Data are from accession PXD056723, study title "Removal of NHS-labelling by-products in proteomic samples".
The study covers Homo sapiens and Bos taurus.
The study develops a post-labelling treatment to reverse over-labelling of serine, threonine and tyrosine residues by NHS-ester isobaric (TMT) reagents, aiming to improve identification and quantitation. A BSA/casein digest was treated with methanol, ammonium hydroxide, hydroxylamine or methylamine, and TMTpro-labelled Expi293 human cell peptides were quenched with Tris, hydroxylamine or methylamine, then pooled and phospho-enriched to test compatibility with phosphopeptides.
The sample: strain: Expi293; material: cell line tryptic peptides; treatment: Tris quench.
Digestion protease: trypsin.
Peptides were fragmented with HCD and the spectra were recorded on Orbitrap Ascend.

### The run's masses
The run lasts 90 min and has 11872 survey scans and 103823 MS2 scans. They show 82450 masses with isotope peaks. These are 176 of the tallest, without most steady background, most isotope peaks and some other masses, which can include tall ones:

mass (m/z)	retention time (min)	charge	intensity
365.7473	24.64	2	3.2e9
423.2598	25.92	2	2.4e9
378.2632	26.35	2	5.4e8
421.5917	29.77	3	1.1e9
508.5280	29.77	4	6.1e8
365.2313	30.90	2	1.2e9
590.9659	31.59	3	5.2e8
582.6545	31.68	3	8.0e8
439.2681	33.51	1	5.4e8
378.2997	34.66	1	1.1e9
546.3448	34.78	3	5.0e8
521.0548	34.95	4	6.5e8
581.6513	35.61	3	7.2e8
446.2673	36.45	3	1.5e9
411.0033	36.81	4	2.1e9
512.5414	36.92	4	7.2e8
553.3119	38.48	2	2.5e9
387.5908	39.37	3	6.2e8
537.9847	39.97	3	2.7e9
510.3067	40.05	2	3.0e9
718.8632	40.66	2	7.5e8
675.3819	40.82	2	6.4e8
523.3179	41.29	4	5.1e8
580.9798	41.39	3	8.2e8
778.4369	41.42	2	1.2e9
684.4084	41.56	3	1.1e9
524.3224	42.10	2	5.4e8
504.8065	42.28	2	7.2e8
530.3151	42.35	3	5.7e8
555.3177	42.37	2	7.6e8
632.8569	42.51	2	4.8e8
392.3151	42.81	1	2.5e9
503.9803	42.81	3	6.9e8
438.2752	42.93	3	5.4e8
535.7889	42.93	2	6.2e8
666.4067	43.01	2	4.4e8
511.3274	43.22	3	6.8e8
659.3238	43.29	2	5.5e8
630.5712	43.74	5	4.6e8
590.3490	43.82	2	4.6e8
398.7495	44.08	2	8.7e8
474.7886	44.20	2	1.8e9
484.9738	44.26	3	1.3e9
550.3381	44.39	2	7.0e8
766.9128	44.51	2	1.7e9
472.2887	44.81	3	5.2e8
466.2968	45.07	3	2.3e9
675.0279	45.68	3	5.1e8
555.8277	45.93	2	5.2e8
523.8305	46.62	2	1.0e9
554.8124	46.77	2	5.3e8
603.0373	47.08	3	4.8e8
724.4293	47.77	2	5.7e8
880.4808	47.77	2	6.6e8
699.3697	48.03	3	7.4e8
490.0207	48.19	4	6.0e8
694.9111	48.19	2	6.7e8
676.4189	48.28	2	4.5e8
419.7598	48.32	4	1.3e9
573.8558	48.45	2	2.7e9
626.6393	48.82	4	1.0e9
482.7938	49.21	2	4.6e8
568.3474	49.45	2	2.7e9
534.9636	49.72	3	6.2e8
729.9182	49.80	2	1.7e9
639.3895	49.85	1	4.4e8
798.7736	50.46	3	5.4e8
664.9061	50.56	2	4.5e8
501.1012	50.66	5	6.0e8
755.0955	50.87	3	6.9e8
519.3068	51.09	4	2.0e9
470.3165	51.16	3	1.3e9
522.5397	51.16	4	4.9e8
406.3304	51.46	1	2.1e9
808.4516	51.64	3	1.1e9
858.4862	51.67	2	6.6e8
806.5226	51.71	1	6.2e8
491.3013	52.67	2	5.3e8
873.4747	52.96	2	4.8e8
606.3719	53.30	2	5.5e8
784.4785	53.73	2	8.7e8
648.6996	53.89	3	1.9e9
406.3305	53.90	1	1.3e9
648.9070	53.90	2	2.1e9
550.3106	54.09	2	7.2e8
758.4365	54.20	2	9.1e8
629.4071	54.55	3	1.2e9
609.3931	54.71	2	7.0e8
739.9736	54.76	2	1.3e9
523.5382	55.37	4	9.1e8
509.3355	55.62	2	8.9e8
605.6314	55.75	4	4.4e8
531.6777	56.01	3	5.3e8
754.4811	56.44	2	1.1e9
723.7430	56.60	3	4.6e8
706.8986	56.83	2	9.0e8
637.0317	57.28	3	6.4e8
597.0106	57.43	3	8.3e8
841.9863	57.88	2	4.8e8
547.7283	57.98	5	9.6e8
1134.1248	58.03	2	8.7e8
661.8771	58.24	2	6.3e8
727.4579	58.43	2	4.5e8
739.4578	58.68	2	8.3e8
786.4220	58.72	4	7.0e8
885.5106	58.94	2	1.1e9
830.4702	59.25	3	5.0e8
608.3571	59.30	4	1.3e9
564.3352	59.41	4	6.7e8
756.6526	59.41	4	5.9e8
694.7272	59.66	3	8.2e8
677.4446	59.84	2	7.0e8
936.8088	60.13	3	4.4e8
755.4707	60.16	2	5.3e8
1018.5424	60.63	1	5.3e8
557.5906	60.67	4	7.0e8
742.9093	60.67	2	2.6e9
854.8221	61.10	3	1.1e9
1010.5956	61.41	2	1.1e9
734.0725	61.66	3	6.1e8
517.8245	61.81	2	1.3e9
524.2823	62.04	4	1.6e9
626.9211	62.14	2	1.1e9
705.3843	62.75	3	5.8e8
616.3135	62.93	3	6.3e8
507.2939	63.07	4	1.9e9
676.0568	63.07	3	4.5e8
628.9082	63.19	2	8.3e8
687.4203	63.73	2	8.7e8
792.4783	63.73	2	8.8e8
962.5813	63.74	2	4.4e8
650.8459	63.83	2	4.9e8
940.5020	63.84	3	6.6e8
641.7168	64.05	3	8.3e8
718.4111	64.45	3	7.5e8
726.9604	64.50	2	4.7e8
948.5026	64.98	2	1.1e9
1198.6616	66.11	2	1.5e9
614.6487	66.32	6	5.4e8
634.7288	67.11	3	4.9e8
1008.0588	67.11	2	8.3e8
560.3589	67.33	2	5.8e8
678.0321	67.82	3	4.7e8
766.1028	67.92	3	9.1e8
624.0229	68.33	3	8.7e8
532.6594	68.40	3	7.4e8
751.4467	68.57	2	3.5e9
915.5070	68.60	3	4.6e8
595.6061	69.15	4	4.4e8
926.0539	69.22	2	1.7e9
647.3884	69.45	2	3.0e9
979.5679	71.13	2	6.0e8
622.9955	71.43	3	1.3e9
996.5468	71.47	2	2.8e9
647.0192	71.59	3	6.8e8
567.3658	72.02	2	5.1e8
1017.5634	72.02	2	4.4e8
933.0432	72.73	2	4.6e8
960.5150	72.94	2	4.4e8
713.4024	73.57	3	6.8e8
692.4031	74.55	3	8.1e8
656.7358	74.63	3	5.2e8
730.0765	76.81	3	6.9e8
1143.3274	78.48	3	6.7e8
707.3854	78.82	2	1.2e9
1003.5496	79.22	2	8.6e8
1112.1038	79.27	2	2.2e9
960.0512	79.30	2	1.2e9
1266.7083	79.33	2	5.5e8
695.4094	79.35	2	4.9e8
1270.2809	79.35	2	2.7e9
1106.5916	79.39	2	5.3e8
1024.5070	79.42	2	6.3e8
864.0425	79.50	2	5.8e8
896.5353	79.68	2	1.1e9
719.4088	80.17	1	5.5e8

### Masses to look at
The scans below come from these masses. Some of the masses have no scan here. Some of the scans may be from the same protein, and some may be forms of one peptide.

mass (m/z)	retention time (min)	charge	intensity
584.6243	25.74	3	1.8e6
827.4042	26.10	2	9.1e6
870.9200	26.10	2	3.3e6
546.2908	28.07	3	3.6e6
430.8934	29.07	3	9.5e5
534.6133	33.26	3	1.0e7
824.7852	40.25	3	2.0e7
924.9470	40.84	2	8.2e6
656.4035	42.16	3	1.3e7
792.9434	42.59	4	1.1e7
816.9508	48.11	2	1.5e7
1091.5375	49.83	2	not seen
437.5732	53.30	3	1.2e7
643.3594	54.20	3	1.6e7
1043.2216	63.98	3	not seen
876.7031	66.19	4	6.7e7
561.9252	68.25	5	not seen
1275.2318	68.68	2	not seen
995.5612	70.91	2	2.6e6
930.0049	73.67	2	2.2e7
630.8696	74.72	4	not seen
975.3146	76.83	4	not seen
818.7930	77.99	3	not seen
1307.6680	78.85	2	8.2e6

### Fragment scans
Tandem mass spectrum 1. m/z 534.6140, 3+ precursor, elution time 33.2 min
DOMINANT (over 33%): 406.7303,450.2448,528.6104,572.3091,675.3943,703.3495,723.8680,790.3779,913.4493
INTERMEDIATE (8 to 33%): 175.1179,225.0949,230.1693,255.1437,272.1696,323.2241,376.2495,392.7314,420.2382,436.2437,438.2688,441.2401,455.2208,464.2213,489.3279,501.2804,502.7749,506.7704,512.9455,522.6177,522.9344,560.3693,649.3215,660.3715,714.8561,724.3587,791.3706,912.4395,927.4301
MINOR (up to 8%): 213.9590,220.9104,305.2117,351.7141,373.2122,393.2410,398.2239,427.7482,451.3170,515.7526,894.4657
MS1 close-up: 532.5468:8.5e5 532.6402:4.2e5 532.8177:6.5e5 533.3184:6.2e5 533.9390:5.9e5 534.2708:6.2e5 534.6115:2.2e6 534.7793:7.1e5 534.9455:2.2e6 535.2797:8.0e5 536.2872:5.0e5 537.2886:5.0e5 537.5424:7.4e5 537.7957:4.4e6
Possible sequences: {"[TMTpro]-ALADHSMAQTPR": "99%"}
Source protein: Signal recognition particle receptor subunit alpha (SRPRA, P08240)
Peak assignments:
mz,ion
175.1179,y(1)
272.1696,y(2)
373.2122,y(3)
501.2804,y(4)
572.3091,y(5)
703.3495,y(6)
790.3779,y(7)
927.4301,y(8)
464.2213,y(8)²⁺
376.2495,b(1)
489.3279,b(2)
560.3693,b(3)
675.3943,b(4)
406.7303,b(5)²⁺
450.2448,b(6)²⁺
255.1437,y(2)-NH3
455.2208,y(8)-H2O²⁺
441.2401,b(6)-H2O²⁺
528.6104,parent-H2O³⁺
225.0949,int(HS)
305.2117,whole tag

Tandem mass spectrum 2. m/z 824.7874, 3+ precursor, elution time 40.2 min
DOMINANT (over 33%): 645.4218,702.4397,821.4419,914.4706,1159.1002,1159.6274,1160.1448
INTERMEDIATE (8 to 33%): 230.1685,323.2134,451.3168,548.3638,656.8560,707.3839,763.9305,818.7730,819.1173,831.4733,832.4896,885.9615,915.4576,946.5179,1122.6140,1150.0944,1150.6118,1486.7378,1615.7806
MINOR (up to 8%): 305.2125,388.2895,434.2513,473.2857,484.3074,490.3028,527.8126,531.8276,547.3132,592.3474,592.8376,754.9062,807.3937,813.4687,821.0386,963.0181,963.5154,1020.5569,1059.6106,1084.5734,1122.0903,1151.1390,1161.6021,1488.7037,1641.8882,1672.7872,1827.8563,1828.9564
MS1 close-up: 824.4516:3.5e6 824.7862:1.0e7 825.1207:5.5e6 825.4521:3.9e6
Possible sequences: {"[TMTpro]-ETK[TMTpro]SEETLDEGPPK[TMTpro]": "99%"}
Source protein: Peptidyl-prolyl cis-trans isomerase FKBP3 (FKBP3, Q00688)
Peak assignments:
mz,ion
451.3168,y(1)
548.3638,y(2)
645.4218,y(3)
323.2134,y(3)²⁺
702.4397,y(4)
831.4733,y(5)
946.5179,y(6)
1059.6106,y(7)
434.2513,b(1)
484.3074,b(3)²⁺
527.8126,b(4)²⁺
592.3474,b(5)²⁺
656.8560,b(6)²⁺
707.3839,b(7)²⁺
763.9305,b(8)²⁺
1641.8882,b(9)
821.4419,b(9)²⁺
885.9615,b(10)²⁺
914.4706,b(11)²⁺
963.0181,b(12)²⁺
813.4687,y(5)-H2O
1488.7037,y(11)-NH3
818.7730,parent-H2O³⁺
819.1173,parent-NH3³⁺
305.2125,whole tag
963.5154,b(12)²⁺ isotope

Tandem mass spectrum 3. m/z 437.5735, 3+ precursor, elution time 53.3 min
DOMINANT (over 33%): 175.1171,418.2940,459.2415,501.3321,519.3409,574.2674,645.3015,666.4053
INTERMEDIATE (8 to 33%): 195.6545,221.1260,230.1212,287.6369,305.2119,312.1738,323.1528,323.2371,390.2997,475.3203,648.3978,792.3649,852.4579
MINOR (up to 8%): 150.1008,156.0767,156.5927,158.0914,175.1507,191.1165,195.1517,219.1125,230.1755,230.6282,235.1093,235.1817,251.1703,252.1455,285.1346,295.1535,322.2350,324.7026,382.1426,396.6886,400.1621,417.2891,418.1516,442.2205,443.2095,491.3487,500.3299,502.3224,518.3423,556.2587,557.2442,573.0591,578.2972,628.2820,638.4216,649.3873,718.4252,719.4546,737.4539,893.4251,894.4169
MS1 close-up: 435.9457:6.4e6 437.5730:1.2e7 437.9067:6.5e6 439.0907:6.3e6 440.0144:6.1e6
Possible sequences: {"[TMTpro]-ITFADFHR": "99%"}
Source protein: Lysophosphatidylcholine acyltransferase 1 (LPCAT1, Q8NF37)
Peak assignments:
mz,ion
175.1171,y(1)
312.1738,y(2)
156.5927,y(2)²⁺
459.2415,y(3)
230.1212,y(3)²⁺
574.2674,y(4)
287.6369,y(4)²⁺
645.3015,y(5)
323.1528,y(5)²⁺
792.3649,y(6)
396.6886,y(6)²⁺
893.4251,y(7)
418.2940,b(1)
519.3409,b(2)
666.4053,b(3)
737.4539,b(4)
852.4579,b(5)
158.0914,y(1)-NH3
295.1535,y(2)-NH3
442.2205,y(3)-NH3
556.2587,y(4)-H2O
557.2442,y(4)-NH3
628.2820,y(5)-NH3
501.3321,b(2)-H2O
648.3978,b(3)-H2O
390.2997,a(1)
491.3487,a(2)
638.4216,a(3)
191.1165,int(FA-CO)
219.1125,int(FA)
305.2119,whole tag

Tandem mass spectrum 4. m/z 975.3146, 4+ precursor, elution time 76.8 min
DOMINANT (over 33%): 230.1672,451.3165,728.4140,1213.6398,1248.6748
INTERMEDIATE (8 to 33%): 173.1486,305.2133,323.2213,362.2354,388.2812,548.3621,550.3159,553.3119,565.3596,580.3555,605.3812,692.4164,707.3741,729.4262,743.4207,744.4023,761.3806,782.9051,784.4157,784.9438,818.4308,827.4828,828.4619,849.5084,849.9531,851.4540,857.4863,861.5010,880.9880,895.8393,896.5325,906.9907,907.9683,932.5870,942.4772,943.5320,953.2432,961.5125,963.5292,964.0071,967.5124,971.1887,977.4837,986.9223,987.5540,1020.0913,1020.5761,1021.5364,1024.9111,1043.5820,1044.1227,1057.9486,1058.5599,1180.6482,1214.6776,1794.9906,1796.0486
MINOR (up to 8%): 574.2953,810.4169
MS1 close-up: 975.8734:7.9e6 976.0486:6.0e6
Possible sequences: {"[TMTpro]-GSTPYGGVK[TMTpro]LEDLIVK[TMTpro]DGLTDVYNK[TMTpro]": "90%"}
Source protein: Acetyl-CoA acetyltransferase, mitochondrial (ACAT1, P24752)
Peak assignments:
mz,ion
451.3165,y(1)
565.3596,y(2)
728.4140,y(3)
827.4828,y(4)
1043.5820,y(6)
1213.6398,y(8)
880.9880,y(10)²⁺
362.2354,b(1)
550.3159,b(3)
810.4169,b(5)
906.9907,b(12)²⁺
963.5292,b(13)²⁺
1020.0913,b(14)²⁺
895.8393,b(17)³⁺
1794.9906,b(12)-H2O
305.2133,whole tag

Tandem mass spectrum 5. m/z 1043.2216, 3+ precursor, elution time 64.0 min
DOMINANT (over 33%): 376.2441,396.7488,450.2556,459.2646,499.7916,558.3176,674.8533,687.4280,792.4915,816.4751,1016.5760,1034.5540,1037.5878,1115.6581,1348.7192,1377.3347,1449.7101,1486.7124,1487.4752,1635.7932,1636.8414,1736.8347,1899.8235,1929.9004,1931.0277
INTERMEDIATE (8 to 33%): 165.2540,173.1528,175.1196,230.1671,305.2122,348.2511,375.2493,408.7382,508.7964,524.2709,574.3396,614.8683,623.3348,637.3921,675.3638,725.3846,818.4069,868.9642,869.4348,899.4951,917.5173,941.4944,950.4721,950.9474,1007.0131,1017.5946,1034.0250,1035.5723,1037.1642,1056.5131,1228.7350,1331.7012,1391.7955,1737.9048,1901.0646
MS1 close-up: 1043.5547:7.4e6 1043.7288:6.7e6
Possible sequences: {"[TMTpro]-APTIETVVLYTGETPSEQDQGK[TMTpro]R": "99%"}
Source protein: Large ribosomal subunit protein bL32m (MRPL32, Q9BYC8)
Peak assignments:
mz,ion
175.1196,y(1)
792.4915,y(4)
396.7488,y(4)²⁺
1035.5723,y(6)
1348.7192,y(9)
674.8533,y(9)²⁺
725.3846,y(10)²⁺
1635.7932,y(12)
818.4069,y(12)²⁺
1736.8347,y(13)
950.4721,y(14)²⁺
1007.0131,y(15)²⁺
376.2441,b(1)
574.3396,b(3)
687.4280,b(4)
816.4751,b(5)
917.5173,b(6)
1016.5760,b(7)
1115.6581,b(8)
1228.7350,b(9)
1391.7955,b(10)
1017.5946,y(6)-H2O
1331.7012,y(9)-NH3
899.4951,b(6)-H2O
348.2511,a(1)
305.2122,whole tag

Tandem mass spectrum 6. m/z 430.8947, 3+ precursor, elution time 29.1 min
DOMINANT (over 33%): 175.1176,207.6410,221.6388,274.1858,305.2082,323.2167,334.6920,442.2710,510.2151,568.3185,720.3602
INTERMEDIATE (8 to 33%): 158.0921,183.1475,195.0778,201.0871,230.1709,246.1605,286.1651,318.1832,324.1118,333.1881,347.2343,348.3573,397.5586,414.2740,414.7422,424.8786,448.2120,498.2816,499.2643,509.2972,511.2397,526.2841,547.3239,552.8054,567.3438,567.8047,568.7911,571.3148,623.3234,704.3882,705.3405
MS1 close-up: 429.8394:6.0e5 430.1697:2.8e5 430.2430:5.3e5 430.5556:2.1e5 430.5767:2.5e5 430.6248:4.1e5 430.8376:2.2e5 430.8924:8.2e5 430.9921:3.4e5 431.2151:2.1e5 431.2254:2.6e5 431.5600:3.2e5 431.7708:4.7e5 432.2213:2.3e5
Possible sequences: {"[TMTpro]-HEPIGYDR": "80%"}
Source protein: Nucleosome-remodeling factor subunit BPTF (BPTF, Q12830), if the peptide is right
Peak assignments:
mz,ion
175.1176,y(1)
623.3234,y(5)
720.3602,y(6)
442.2710,b(1)
221.6388,b(1)²⁺
571.3148,b(2)
286.1651,b(2)²⁺
334.6920,b(3)²⁺
158.0921,y(1)-NH3
414.2740,a(1)

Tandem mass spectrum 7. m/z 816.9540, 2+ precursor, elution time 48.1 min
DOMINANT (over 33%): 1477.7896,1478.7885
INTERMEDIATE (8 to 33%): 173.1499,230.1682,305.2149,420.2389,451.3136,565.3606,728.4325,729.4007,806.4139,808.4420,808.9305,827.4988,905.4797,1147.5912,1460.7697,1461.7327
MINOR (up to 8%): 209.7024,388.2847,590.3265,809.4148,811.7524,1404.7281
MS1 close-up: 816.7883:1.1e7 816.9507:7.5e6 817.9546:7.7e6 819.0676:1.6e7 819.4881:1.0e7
Compared with scan 4, this peptide measures about 2265.34 Da lighter. Shared peaks include that scan's y(1), y(2) and y(4).
Possible sequences: {"[TMTpro]-DGLTDVYNK[TMTpro]": "99%"}
Source protein: Acetyl-CoA acetyltransferase, mitochondrial (ACAT1, P24752)
Peak assignments:
mz,ion
451.3136,y(1)
565.3606,y(2)
728.4325,y(3)
827.4988,y(4)
420.2389,b(1)
806.4139,b(5)
905.4797,b(6)
808.4420,parent-NH3²⁺
305.2149,whole tag

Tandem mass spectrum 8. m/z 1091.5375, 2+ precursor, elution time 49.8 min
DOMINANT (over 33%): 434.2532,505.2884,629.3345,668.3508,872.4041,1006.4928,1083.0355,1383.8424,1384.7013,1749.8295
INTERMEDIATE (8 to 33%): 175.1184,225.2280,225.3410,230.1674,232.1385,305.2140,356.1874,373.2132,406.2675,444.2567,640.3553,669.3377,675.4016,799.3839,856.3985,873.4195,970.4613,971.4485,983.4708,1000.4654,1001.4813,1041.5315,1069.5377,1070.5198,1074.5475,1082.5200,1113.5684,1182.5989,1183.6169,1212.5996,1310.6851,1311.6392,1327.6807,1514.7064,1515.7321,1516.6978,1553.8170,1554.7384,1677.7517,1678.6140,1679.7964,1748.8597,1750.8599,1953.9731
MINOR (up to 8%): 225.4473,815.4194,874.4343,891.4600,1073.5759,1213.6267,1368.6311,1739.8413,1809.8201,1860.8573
Possible sequences: {"[TMTpro]-EAYMGNVLQGGEGQAPTR": "99%"}
Source protein: Acetyl-CoA acetyltransferase, mitochondrial (ACAT1, P24752)
Peak assignments:
mz,ion
175.1184,y(1)
373.2132,y(3)
444.2567,y(4)
629.3345,y(6)
1000.4654,y(10)
1113.5684,y(11)
1748.8597,y(17)
434.2532,b(1)
505.2884,b(2)
668.3508,b(3)
799.3839,b(4)
970.4613,b(6)
1069.5377,b(7)
1182.5989,b(8)
1310.6851,b(9)
356.1874,y(3)-NH3
983.4708,y(10)-NH3
406.2675,a(1)
640.3553,a(3)
1041.5315,a(7)
1083.0355,parent-NH3²⁺
305.2140,whole tag

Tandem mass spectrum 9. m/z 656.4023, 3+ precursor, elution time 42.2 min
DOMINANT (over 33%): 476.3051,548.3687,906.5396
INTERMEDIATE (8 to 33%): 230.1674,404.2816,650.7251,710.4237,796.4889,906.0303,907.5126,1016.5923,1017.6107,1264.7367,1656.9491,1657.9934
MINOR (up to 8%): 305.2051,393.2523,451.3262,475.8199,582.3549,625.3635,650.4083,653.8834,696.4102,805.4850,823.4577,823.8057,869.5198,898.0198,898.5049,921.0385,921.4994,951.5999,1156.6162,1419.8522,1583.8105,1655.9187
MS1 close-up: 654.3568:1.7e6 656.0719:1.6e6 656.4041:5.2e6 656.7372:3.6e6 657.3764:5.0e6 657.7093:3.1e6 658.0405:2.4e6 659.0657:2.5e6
Possible sequences: {"[TMTpro]-VK[TMTpro]DPNSGLPK[TMTpro]": "99%"}
Source protein: Drebrin-like protein (DBNL, Q9UJU6)
Peak assignments:
mz,ion
451.3262,y(1)
548.3687,y(2)
1016.5923,y(7)
404.2816,b(1)
951.5999,b(3)
476.3051,b(3)²⁺
625.3635,b(6)²⁺
653.8834,b(7)²⁺
1419.8522,b(8)
710.4237,b(8)²⁺
650.4083,parent-H2O³⁺
650.7251,parent-NH3³⁺

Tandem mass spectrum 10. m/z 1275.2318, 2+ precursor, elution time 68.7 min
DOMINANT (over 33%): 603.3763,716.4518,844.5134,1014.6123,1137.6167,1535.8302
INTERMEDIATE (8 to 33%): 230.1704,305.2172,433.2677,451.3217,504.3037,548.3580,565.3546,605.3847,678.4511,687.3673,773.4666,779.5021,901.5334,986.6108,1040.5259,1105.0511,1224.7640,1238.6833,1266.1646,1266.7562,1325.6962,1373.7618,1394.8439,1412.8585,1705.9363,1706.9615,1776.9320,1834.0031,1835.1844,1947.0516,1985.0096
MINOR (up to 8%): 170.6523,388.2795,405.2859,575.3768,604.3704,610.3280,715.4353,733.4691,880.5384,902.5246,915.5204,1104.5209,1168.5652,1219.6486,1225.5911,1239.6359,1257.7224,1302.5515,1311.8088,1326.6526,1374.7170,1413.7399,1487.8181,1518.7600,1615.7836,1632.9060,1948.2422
Possible sequences: {"[TMTpro]-QAVLGAGLPISTPC[Carbamidomethyl]TTINK[TMTpro]": "99%"}
Source protein: Acetyl-CoA acetyltransferase, mitochondrial (ACAT1, P24752)
Peak assignments:
mz,ion
451.3217,y(1)
565.3546,y(2)
678.4511,y(3)
779.5021,y(4)
880.5384,y(5)
1137.6167,y(7)
1238.6833,y(8)
1325.6962,y(9)
1535.8302,y(11)
1705.9363,y(13)
1834.0031,y(15)
1947.0516,y(16)
433.2677,b(1)
504.3037,b(2)
603.3763,b(3)
716.4518,b(4)
773.4666,b(5)
844.5134,b(6)
901.5334,b(7)
1014.6123,b(8)
1224.7640,b(10)
1311.8088,b(11)
1412.8585,b(12)
1394.8439,b(12)-H2O
405.2859,a(1)
575.3768,a(3)

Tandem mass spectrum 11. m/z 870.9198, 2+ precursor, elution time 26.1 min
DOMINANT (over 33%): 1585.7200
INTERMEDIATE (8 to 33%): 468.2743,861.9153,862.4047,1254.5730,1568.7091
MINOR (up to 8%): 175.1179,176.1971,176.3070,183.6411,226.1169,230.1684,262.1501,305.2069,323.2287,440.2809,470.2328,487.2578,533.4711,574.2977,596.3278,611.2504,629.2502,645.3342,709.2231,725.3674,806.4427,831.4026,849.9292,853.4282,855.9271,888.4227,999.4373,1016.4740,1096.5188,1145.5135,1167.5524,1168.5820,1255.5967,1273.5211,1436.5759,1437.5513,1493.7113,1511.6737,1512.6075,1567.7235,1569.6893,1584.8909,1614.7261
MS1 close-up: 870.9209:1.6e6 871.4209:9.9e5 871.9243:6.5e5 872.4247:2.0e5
Possible sequences: {"[TMTpro]-YQEQGGEASPQSR": "99%"}
Source protein: a variant or close relative of Drebrin-like protein (DBNL, Q9UJU6)
Peak assignments:
mz,ion
175.1179,y(1)
262.1501,y(2)
487.2578,y(4)
574.2977,y(5)
645.3342,y(6)
831.4026,y(8)
888.4227,y(9)
1016.4740,y(10)
1145.5135,y(11)
468.2743,b(1)
596.3278,b(2)
725.3674,b(3)
853.4282,b(4)
1096.5188,b(7)
1167.5524,b(8)
1254.5730,b(9)
470.2328,y(4)-NH3
999.4373,y(10)-NH3
440.2809,a(1)
861.9153,parent-H2O²⁺
862.4047,parent-NH3²⁺

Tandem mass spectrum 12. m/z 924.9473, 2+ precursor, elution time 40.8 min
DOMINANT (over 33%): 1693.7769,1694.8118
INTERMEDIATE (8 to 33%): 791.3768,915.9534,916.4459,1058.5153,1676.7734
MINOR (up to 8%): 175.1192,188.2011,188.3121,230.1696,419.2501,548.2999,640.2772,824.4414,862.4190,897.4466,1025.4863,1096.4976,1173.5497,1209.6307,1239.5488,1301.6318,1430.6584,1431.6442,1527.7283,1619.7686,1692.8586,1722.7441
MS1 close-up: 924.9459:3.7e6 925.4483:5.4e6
Possible sequences: {"[TMTpro]-NEQDAYAINSYTR": "99%"}
Source protein: Acetyl-CoA acetyltransferase, mitochondrial (ACAT1, P24752)
Peak assignments:
mz,ion
175.1192,y(1)
824.4414,y(7)
1058.5153,y(9)
1173.5497,y(10)
1301.6318,y(11)
1430.6584,y(12)
419.2501,b(1)
548.2999,b(2)
791.3768,b(4)
862.4190,b(5)
1025.4863,b(6)
1209.6307,b(8)
915.9534,parent-H2O²⁺
916.4459,parent-NH3²⁺

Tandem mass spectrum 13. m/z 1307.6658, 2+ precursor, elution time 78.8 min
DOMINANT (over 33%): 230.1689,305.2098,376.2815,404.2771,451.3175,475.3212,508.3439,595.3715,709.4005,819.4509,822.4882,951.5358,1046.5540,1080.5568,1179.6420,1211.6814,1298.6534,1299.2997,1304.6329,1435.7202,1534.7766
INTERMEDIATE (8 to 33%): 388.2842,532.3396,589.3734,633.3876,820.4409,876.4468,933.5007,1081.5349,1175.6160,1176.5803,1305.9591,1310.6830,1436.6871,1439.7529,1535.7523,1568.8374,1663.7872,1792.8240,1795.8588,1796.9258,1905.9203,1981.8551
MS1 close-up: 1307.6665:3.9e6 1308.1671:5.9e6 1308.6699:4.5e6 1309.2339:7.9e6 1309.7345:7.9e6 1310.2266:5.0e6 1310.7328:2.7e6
Possible sequences: {"[TMTpro]-VAGTGEGGLEEMVEELNSGK[TMTpro]": "99%"}
Source protein: Drebrin-like protein (DBNL, Q9UJU6)
Peak assignments:
mz,ion
451.3175,y(1)
508.3439,y(2)
595.3715,y(3)
822.4882,y(5)
951.5358,y(6)
1179.6420,y(8)
1310.6830,y(9)
1439.7529,y(10)
404.2771,b(1)
475.3212,b(2)
532.3396,b(3)
633.3876,b(4)
819.4509,b(6)
933.5007,b(8)
1175.6160,b(10)
1435.7202,b(12)
1534.7766,b(13)
1663.7872,b(14)
1792.8240,b(15)
1905.9203,b(16)
376.2815,a(1)
1298.6534,parent-H2O²⁺

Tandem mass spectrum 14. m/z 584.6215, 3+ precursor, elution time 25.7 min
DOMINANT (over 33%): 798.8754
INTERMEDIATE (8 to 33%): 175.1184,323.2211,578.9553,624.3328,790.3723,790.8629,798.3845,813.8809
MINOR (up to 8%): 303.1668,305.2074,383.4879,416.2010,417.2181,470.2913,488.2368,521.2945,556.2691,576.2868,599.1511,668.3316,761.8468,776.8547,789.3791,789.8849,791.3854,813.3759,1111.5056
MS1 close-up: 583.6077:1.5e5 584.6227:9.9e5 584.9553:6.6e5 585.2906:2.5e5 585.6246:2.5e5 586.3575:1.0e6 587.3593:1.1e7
Possible sequences: {"[TMTpro]-SMTPAEREENQR": "90%"}
Source protein: Nucleosome-remodeling factor subunit BPTF (BPTF, Q12830)
Peak assignments:
mz,ion
175.1184,y(1)
417.2181,y(3)
416.2010,y(6)²⁺
624.3328,b(3)
668.3316,b(9)²⁺
789.3791,b(11)²⁺
1111.5056,y(9)-NH3
578.9553,parent-NH3³⁺
789.8849,b(11)²⁺ isotope

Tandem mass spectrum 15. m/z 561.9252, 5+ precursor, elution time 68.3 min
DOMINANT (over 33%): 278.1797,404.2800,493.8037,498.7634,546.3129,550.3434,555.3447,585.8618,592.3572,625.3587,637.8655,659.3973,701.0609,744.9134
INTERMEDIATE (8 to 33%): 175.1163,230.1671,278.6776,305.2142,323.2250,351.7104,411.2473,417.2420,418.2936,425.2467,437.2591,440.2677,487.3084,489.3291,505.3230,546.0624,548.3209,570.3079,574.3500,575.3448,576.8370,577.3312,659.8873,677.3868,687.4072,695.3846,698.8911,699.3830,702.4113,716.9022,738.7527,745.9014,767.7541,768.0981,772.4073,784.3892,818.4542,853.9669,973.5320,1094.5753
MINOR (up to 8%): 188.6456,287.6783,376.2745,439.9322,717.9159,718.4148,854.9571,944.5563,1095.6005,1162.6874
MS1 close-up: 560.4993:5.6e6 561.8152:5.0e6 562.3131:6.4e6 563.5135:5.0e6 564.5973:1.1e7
Possible sequences: {"[TMTpro]-VTSIADRLNVDFALIHK[TMTpro]ER": "99%"}
Source protein: Ribose-phosphate pyrophosphokinase 1 (PRPS1, P60891)
Peak assignments:
mz,ion
175.1163,y(1)
437.2591,y(4)²⁺
493.8037,y(5)²⁺
550.3434,y(6)²⁺
585.8618,y(7)²⁺
659.3973,y(8)²⁺
439.9322,y(8)³⁺
716.9022,y(9)²⁺
677.3868,y(14)³⁺
701.0609,y(15)³⁺
738.7527,y(16)³⁺
767.7541,y(17)³⁺
404.2800,b(1)
505.3230,b(2)
592.3572,b(3)
637.8655,b(9)²⁺
687.4072,b(10)²⁺
744.9134,b(11)²⁺
818.4542,b(12)²⁺
853.9669,b(13)²⁺
487.3084,b(2)-H2O
574.3500,b(3)-H2O
305.2142,whole tag
440.2677,y(8)³⁺ isotope

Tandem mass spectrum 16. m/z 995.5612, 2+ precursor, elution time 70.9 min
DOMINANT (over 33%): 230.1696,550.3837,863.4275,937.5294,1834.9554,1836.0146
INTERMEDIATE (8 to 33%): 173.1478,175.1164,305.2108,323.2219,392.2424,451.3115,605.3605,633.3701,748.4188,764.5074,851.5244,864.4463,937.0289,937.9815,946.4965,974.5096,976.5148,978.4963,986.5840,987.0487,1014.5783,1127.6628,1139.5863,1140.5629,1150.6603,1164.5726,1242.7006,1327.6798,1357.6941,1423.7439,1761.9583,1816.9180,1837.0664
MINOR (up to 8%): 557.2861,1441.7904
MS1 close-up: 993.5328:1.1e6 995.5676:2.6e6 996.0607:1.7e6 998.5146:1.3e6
Possible sequences: {"[TMTpro]-SQIDDLYSTIK[TMTpro]V": "99%"}
Source protein: Long-chain-fatty-acid--CoA ligase 1 (ACSL1, P33121)
Peak assignments:
mz,ion
550.3837,y(2)
764.5074,y(4)
1242.7006,y(8)
392.2424,b(1)
748.4188,b(4)
863.4275,b(5)
976.5148,b(6)
1139.5863,b(7)
1327.6798,b(9)
937.0289,b(11)²⁺
1423.7439,b(10)-NH3
986.5840,parent-H2O²⁺
987.0487,parent-NH3²⁺
305.2108,whole tag

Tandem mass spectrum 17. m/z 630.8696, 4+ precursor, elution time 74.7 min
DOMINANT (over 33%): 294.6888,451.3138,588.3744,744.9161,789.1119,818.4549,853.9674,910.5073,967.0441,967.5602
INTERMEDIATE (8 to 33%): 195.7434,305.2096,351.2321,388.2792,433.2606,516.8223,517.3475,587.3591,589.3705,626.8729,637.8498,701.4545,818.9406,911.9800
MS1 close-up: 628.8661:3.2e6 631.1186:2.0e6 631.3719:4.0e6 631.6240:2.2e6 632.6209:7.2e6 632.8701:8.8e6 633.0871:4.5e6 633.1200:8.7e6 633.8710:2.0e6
Against scan 15, this peptide measures about 285.14 Da lighter. Shared peaks include scan 15's b(11)²⁺, b(12)²⁺ and b(13)²⁺. Moved by the same mass, divided by the ion's charge: scan 15's y(4)²⁺ to 294.6888 (y(2)²⁺ here), y(5)²⁺ to 351.2321 (y(3)²⁺ here), y(8)²⁺ to 516.8223 (y(6)²⁺ here).
Possible sequences: {"[TMTpro]-VTSIADRLNVDFALIHK[TMTpro]": "90%"}
Source protein: Ribose-phosphate pyrophosphokinase 1 (PRPS1, P60891)
Peak assignments:
mz,ion
451.3138,y(1)
588.3744,y(2)
294.6888,y(2)²⁺
701.4545,y(3)
351.2321,y(3)²⁺
516.8223,y(6)²⁺
744.9161,b(11)²⁺
818.4549,b(12)²⁺
853.9674,b(13)²⁺
910.5073,b(14)²⁺
967.0441,b(15)²⁺
305.2096,whole tag

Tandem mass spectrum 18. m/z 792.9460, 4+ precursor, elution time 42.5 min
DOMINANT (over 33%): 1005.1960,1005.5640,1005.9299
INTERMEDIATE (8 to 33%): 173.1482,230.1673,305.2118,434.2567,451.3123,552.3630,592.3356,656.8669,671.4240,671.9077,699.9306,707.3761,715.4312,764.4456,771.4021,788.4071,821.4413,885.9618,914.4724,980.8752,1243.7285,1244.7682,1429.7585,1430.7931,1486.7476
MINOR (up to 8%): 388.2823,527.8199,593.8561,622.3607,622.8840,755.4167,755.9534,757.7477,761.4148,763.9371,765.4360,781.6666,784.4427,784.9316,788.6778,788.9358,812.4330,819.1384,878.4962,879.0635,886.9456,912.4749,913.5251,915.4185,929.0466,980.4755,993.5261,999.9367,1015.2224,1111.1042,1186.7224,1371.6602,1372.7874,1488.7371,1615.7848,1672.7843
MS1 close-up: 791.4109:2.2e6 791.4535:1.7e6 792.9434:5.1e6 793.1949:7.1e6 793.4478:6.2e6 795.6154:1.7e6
Against scan 2, the neutral mass is about 696.41 Da heavier. Recurring here: scan 2's b(5)²⁺, b(6)²⁺, b(7)²⁺, b(8)²⁺, b(9)²⁺, b(10)²⁺, b(11)²⁺ and y(1). Shifted by that mass, divided by the ion's charge: scan 2's y(2) to 1244.7682 (y(5) here), y(3)²⁺ to 671.4240 (y(6)²⁺ here).
Possible sequences: {"[TMTpro]-ETK[TMTpro]SEETLDEGPPK[TMTpro]YTK[TMTpro]": "99%"}
Source protein: Peptidyl-prolyl cis-trans isomerase FKBP3 (FKBP3, Q00688)
Peak assignments:
mz,ion
451.3123,y(1)
552.3630,y(2)
715.4312,y(3)
1244.7682,y(5)
622.8840,y(5)²⁺
671.4240,y(6)²⁺
699.9306,y(7)²⁺
764.4456,y(8)²⁺
878.4962,y(10)²⁺
929.0466,y(11)²⁺
434.2567,b(1)
527.8199,b(4)²⁺
592.3356,b(5)²⁺
656.8669,b(6)²⁺
707.3761,b(7)²⁺
763.9371,b(8)²⁺
821.4413,b(9)²⁺
885.9618,b(10)²⁺
914.4724,b(11)²⁺
755.9534,y(8)-NH3²⁺
755.4167,b(8)-NH3²⁺
812.4330,b(9)-H2O²⁺
788.6778,parent-NH3⁴⁺
305.2118,whole tag
788.9358,parent-NH3⁴⁺ isotope

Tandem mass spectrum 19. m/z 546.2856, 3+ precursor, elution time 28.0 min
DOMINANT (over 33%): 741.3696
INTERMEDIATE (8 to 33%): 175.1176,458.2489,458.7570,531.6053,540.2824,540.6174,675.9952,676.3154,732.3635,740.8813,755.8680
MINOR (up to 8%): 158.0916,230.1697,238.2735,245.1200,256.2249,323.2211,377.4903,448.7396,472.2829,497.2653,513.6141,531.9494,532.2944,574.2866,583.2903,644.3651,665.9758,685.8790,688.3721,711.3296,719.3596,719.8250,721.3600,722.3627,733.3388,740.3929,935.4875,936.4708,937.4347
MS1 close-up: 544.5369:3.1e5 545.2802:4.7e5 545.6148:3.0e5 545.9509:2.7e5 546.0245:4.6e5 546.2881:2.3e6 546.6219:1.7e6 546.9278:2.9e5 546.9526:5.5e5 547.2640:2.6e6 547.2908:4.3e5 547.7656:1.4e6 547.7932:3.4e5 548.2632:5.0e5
Possible sequences: {"[TMTpro]-STNDRDATPLSR": "90%"}
Source protein: Nucleosome-remodeling factor subunit BPTF (BPTF, Q12830)
Peak assignments:
mz,ion
175.1176,y(1)
472.2829,y(4)
644.3651,y(6)
458.2489,y(8)²⁺
722.3627,b(4)
583.2903,b(8)²⁺
688.3721,b(10)²⁺
158.0916,y(1)-NH3
245.1200,y(2)-NH3
741.3696,y(7)-H2O
574.2866,b(8)-H2O²⁺
540.2824,parent-H2O³⁺
540.6174,parent-NH3³⁺

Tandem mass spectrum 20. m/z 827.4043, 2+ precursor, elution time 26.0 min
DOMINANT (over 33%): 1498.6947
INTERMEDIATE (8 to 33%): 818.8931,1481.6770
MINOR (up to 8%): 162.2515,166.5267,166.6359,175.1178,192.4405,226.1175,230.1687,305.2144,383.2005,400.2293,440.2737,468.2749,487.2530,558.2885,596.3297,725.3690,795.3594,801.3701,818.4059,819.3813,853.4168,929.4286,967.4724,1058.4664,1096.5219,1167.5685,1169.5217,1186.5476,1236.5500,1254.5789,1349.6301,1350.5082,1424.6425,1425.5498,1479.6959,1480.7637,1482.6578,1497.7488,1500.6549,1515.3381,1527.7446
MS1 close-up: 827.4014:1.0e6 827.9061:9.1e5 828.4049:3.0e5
Possible sequences: {"[TMTpro]-YQEQGGEASPQR": "99%"}
Source protein: Drebrin-like protein (DBNL, Q9UJU6)
Peak assignments:
mz,ion
175.1178,y(1)
400.2293,y(3)
487.2530,y(4)
558.2885,y(5)
801.3701,y(8)
929.4286,y(9)
1058.4664,y(10)
1186.5476,y(11)
468.2749,b(1)
596.3297,b(2)
725.3690,b(3)
853.4168,b(4)
967.4724,b(6)
1096.5219,b(7)
1167.5685,b(8)
1254.5789,b(9)
1479.6959,b(11)
383.2005,y(3)-NH3
1169.5217,y(11)-NH3
1236.5500,b(9)-H2O
440.2737,a(1)
818.4059,parent-H2O²⁺
818.8931,parent-NH3²⁺

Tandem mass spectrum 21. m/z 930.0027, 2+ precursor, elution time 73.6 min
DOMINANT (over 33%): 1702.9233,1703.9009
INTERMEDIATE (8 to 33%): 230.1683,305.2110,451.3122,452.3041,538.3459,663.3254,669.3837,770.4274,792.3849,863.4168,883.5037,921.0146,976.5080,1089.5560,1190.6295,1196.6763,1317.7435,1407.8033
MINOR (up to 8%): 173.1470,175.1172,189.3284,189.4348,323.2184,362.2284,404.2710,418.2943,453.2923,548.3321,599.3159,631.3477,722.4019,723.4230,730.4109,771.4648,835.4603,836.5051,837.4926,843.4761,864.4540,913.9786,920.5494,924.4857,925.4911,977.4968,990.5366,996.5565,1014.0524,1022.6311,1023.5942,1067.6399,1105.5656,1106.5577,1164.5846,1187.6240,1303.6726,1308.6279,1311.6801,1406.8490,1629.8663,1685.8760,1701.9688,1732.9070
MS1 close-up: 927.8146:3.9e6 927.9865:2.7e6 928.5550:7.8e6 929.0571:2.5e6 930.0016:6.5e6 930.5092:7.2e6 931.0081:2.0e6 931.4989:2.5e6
Possible sequences: {"[TMTpro]-GWDEALLTMSK[TMTpro]": "99%"}
Source protein: Peptidyl-prolyl cis-trans isomerase FKBP3 (FKBP3, Q00688)
Peak assignments:
mz,ion
451.3122,y(1)
538.3459,y(2)
669.3837,y(3)
770.4274,y(4)
883.5037,y(5)
1067.6399,y(7)
1196.6763,y(8)
1311.6801,y(9)
362.2284,b(1)
663.3254,b(3)
792.3849,b(4)
863.4168,b(5)
976.5080,b(6)
1190.6295,b(8)
1303.6726,b(9)-H2O
921.0146,parent-H2O²⁺
305.2110,whole tag

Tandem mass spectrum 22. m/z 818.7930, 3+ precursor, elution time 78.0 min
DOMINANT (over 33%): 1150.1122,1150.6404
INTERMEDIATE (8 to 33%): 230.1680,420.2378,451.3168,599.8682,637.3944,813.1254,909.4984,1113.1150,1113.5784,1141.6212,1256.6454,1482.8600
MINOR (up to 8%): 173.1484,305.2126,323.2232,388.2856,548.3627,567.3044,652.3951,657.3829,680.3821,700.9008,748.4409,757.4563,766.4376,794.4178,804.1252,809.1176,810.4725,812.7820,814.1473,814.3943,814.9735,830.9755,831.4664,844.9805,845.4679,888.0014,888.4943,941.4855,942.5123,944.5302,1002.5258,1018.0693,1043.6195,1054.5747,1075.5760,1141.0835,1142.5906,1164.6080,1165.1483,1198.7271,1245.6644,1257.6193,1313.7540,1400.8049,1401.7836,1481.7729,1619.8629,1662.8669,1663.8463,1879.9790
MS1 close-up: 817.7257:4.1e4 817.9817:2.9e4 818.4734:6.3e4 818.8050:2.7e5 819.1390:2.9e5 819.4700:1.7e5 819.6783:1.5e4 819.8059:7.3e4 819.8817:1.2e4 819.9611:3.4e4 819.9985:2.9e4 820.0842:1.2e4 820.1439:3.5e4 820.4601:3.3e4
Possible sequences: {"[TMTpro]-DFINFISDK[TMTpro]EWK[TMTpro]": "99%"}
Source protein: Thioredoxin-related transmembrane protein 1 (TMX1, Q9H3N1)
Peak assignments:
mz,ion
451.3168,y(1)
637.3944,y(2)
766.4376,y(3)
1198.7271,y(4)
599.8682,y(4)²⁺
1313.7540,y(5)
657.3829,y(5)²⁺
1400.8049,y(6)
700.9008,y(6)²⁺
757.4563,y(7)²⁺
830.9755,y(8)²⁺
888.0014,y(9)²⁺
944.5302,y(10)²⁺
1018.0693,y(11)²⁺
420.2378,b(1)
567.3044,b(2)
680.3821,b(3)
794.4178,b(4)
941.4855,b(5)
1054.5747,b(6)
1141.6212,b(7)
1256.6454,b(8)
844.9805,b(9)²⁺
909.4984,b(10)²⁺
1002.5258,b(11)²⁺
748.4409,y(3)-H2O
652.3951,a(3)
812.7820,parent-H2O³⁺
813.1254,parent-NH3³⁺
305.2126,whole tag

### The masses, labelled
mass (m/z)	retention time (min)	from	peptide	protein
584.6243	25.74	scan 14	[TMTpro]-SMTPAEREENQR	BPTF
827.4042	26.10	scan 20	[TMTpro]-YQEQGGEASPQR	DBNL
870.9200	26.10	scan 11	[TMTpro]-YQEQGGEASPQSR	a variant or close relative of DBNL
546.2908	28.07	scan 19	[TMTpro]-STNDRDATPLSR	BPTF
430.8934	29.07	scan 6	[TMTpro]-HEPIGYDR (uncertain)	BPTF, if the peptide is right
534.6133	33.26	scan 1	[TMTpro]-ALADHSMAQTPR	SRPRA
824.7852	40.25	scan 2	[TMTpro]-ETK[TMTpro]SEETLDEGPPK[TMTpro]	FKBP3
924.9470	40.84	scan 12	[TMTpro]-NEQDAYAINSYTR	ACAT1
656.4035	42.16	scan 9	[TMTpro]-VK[TMTpro]DPNSGLPK[TMTpro]	DBNL
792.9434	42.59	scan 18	[TMTpro]-ETK[TMTpro]SEETLDEGPPK[TMTpro]YTK[TMTpro]	FKBP3
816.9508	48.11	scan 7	[TMTpro]-DGLTDVYNK[TMTpro]	ACAT1
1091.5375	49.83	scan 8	[TMTpro]-EAYMGNVLQGGEGQAPTR	ACAT1
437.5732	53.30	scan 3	[TMTpro]-ITFADFHR	LPCAT1
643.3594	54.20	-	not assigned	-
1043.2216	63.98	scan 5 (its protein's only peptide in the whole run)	[TMTpro]-APTIETVVLYTGETPSEQDQGK[TMTpro]R	MRPL32 (rests on one peptide)
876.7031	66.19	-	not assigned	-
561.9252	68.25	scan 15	[TMTpro]-VTSIADRLNVDFALIHK[TMTpro]ER	PRPS1
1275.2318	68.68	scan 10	[TMTpro]-QAVLGAGLPISTPC[Carbamidomethyl]TTINK[TMTpro]	ACAT1
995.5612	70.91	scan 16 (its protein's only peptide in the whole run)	[TMTpro]-SQIDDLYSTIK[TMTpro]V	ACSL1 (rests on one peptide)
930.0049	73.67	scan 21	[TMTpro]-GWDEALLTMSK[TMTpro]	FKBP3
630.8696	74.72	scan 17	[TMTpro]-VTSIADRLNVDFALIHK[TMTpro]	PRPS1
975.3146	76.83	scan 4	[TMTpro]-GSTPYGGVK[TMTpro]LEDLIVK[TMTpro]DGLTDVYNK[TMTpro]	ACAT1
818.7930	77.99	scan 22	[TMTpro]-DFINFISDK[TMTpro]EWK[TMTpro]	TMX1
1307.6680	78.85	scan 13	[TMTpro]-VAGTGEGGLEEMVEELNSGK[TMTpro]	DBNL

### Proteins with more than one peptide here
- Scans 2, 18 and 21: 3 peptides of Peptidyl-prolyl cis-trans isomerase FKBP3 (FKBP3, Q00688). These scans cover residues 97-113 and 174-184 of its 224 residues.
- Scans 4, 7, 8, 10 and 12: 5 peptides of Acetyl-CoA acetyltransferase, mitochondrial (ACAT1, P24752). These scans cover residues 88-124, 166-190 and 209-221 of its 427 residues.
- Scans 9, 11, 13 and 20: 4 peptides of Drebrin-like protein (DBNL, Q9UJU6) or of its close relatives.
- Scans 14 and 19: 2 peptides of Nucleosome-remodeling factor subunit BPTF (BPTF, Q12830). These scans cover residues 1386-1397 and 2682-2693 of its 3046 residues. Scan 6 may belong here too.
- Scans 15 and 17: 2 peptides of Ribose-phosphate pyrophosphokinase 1 (PRPS1, P60891). These scans cover residues 178-196 of its 318 residues.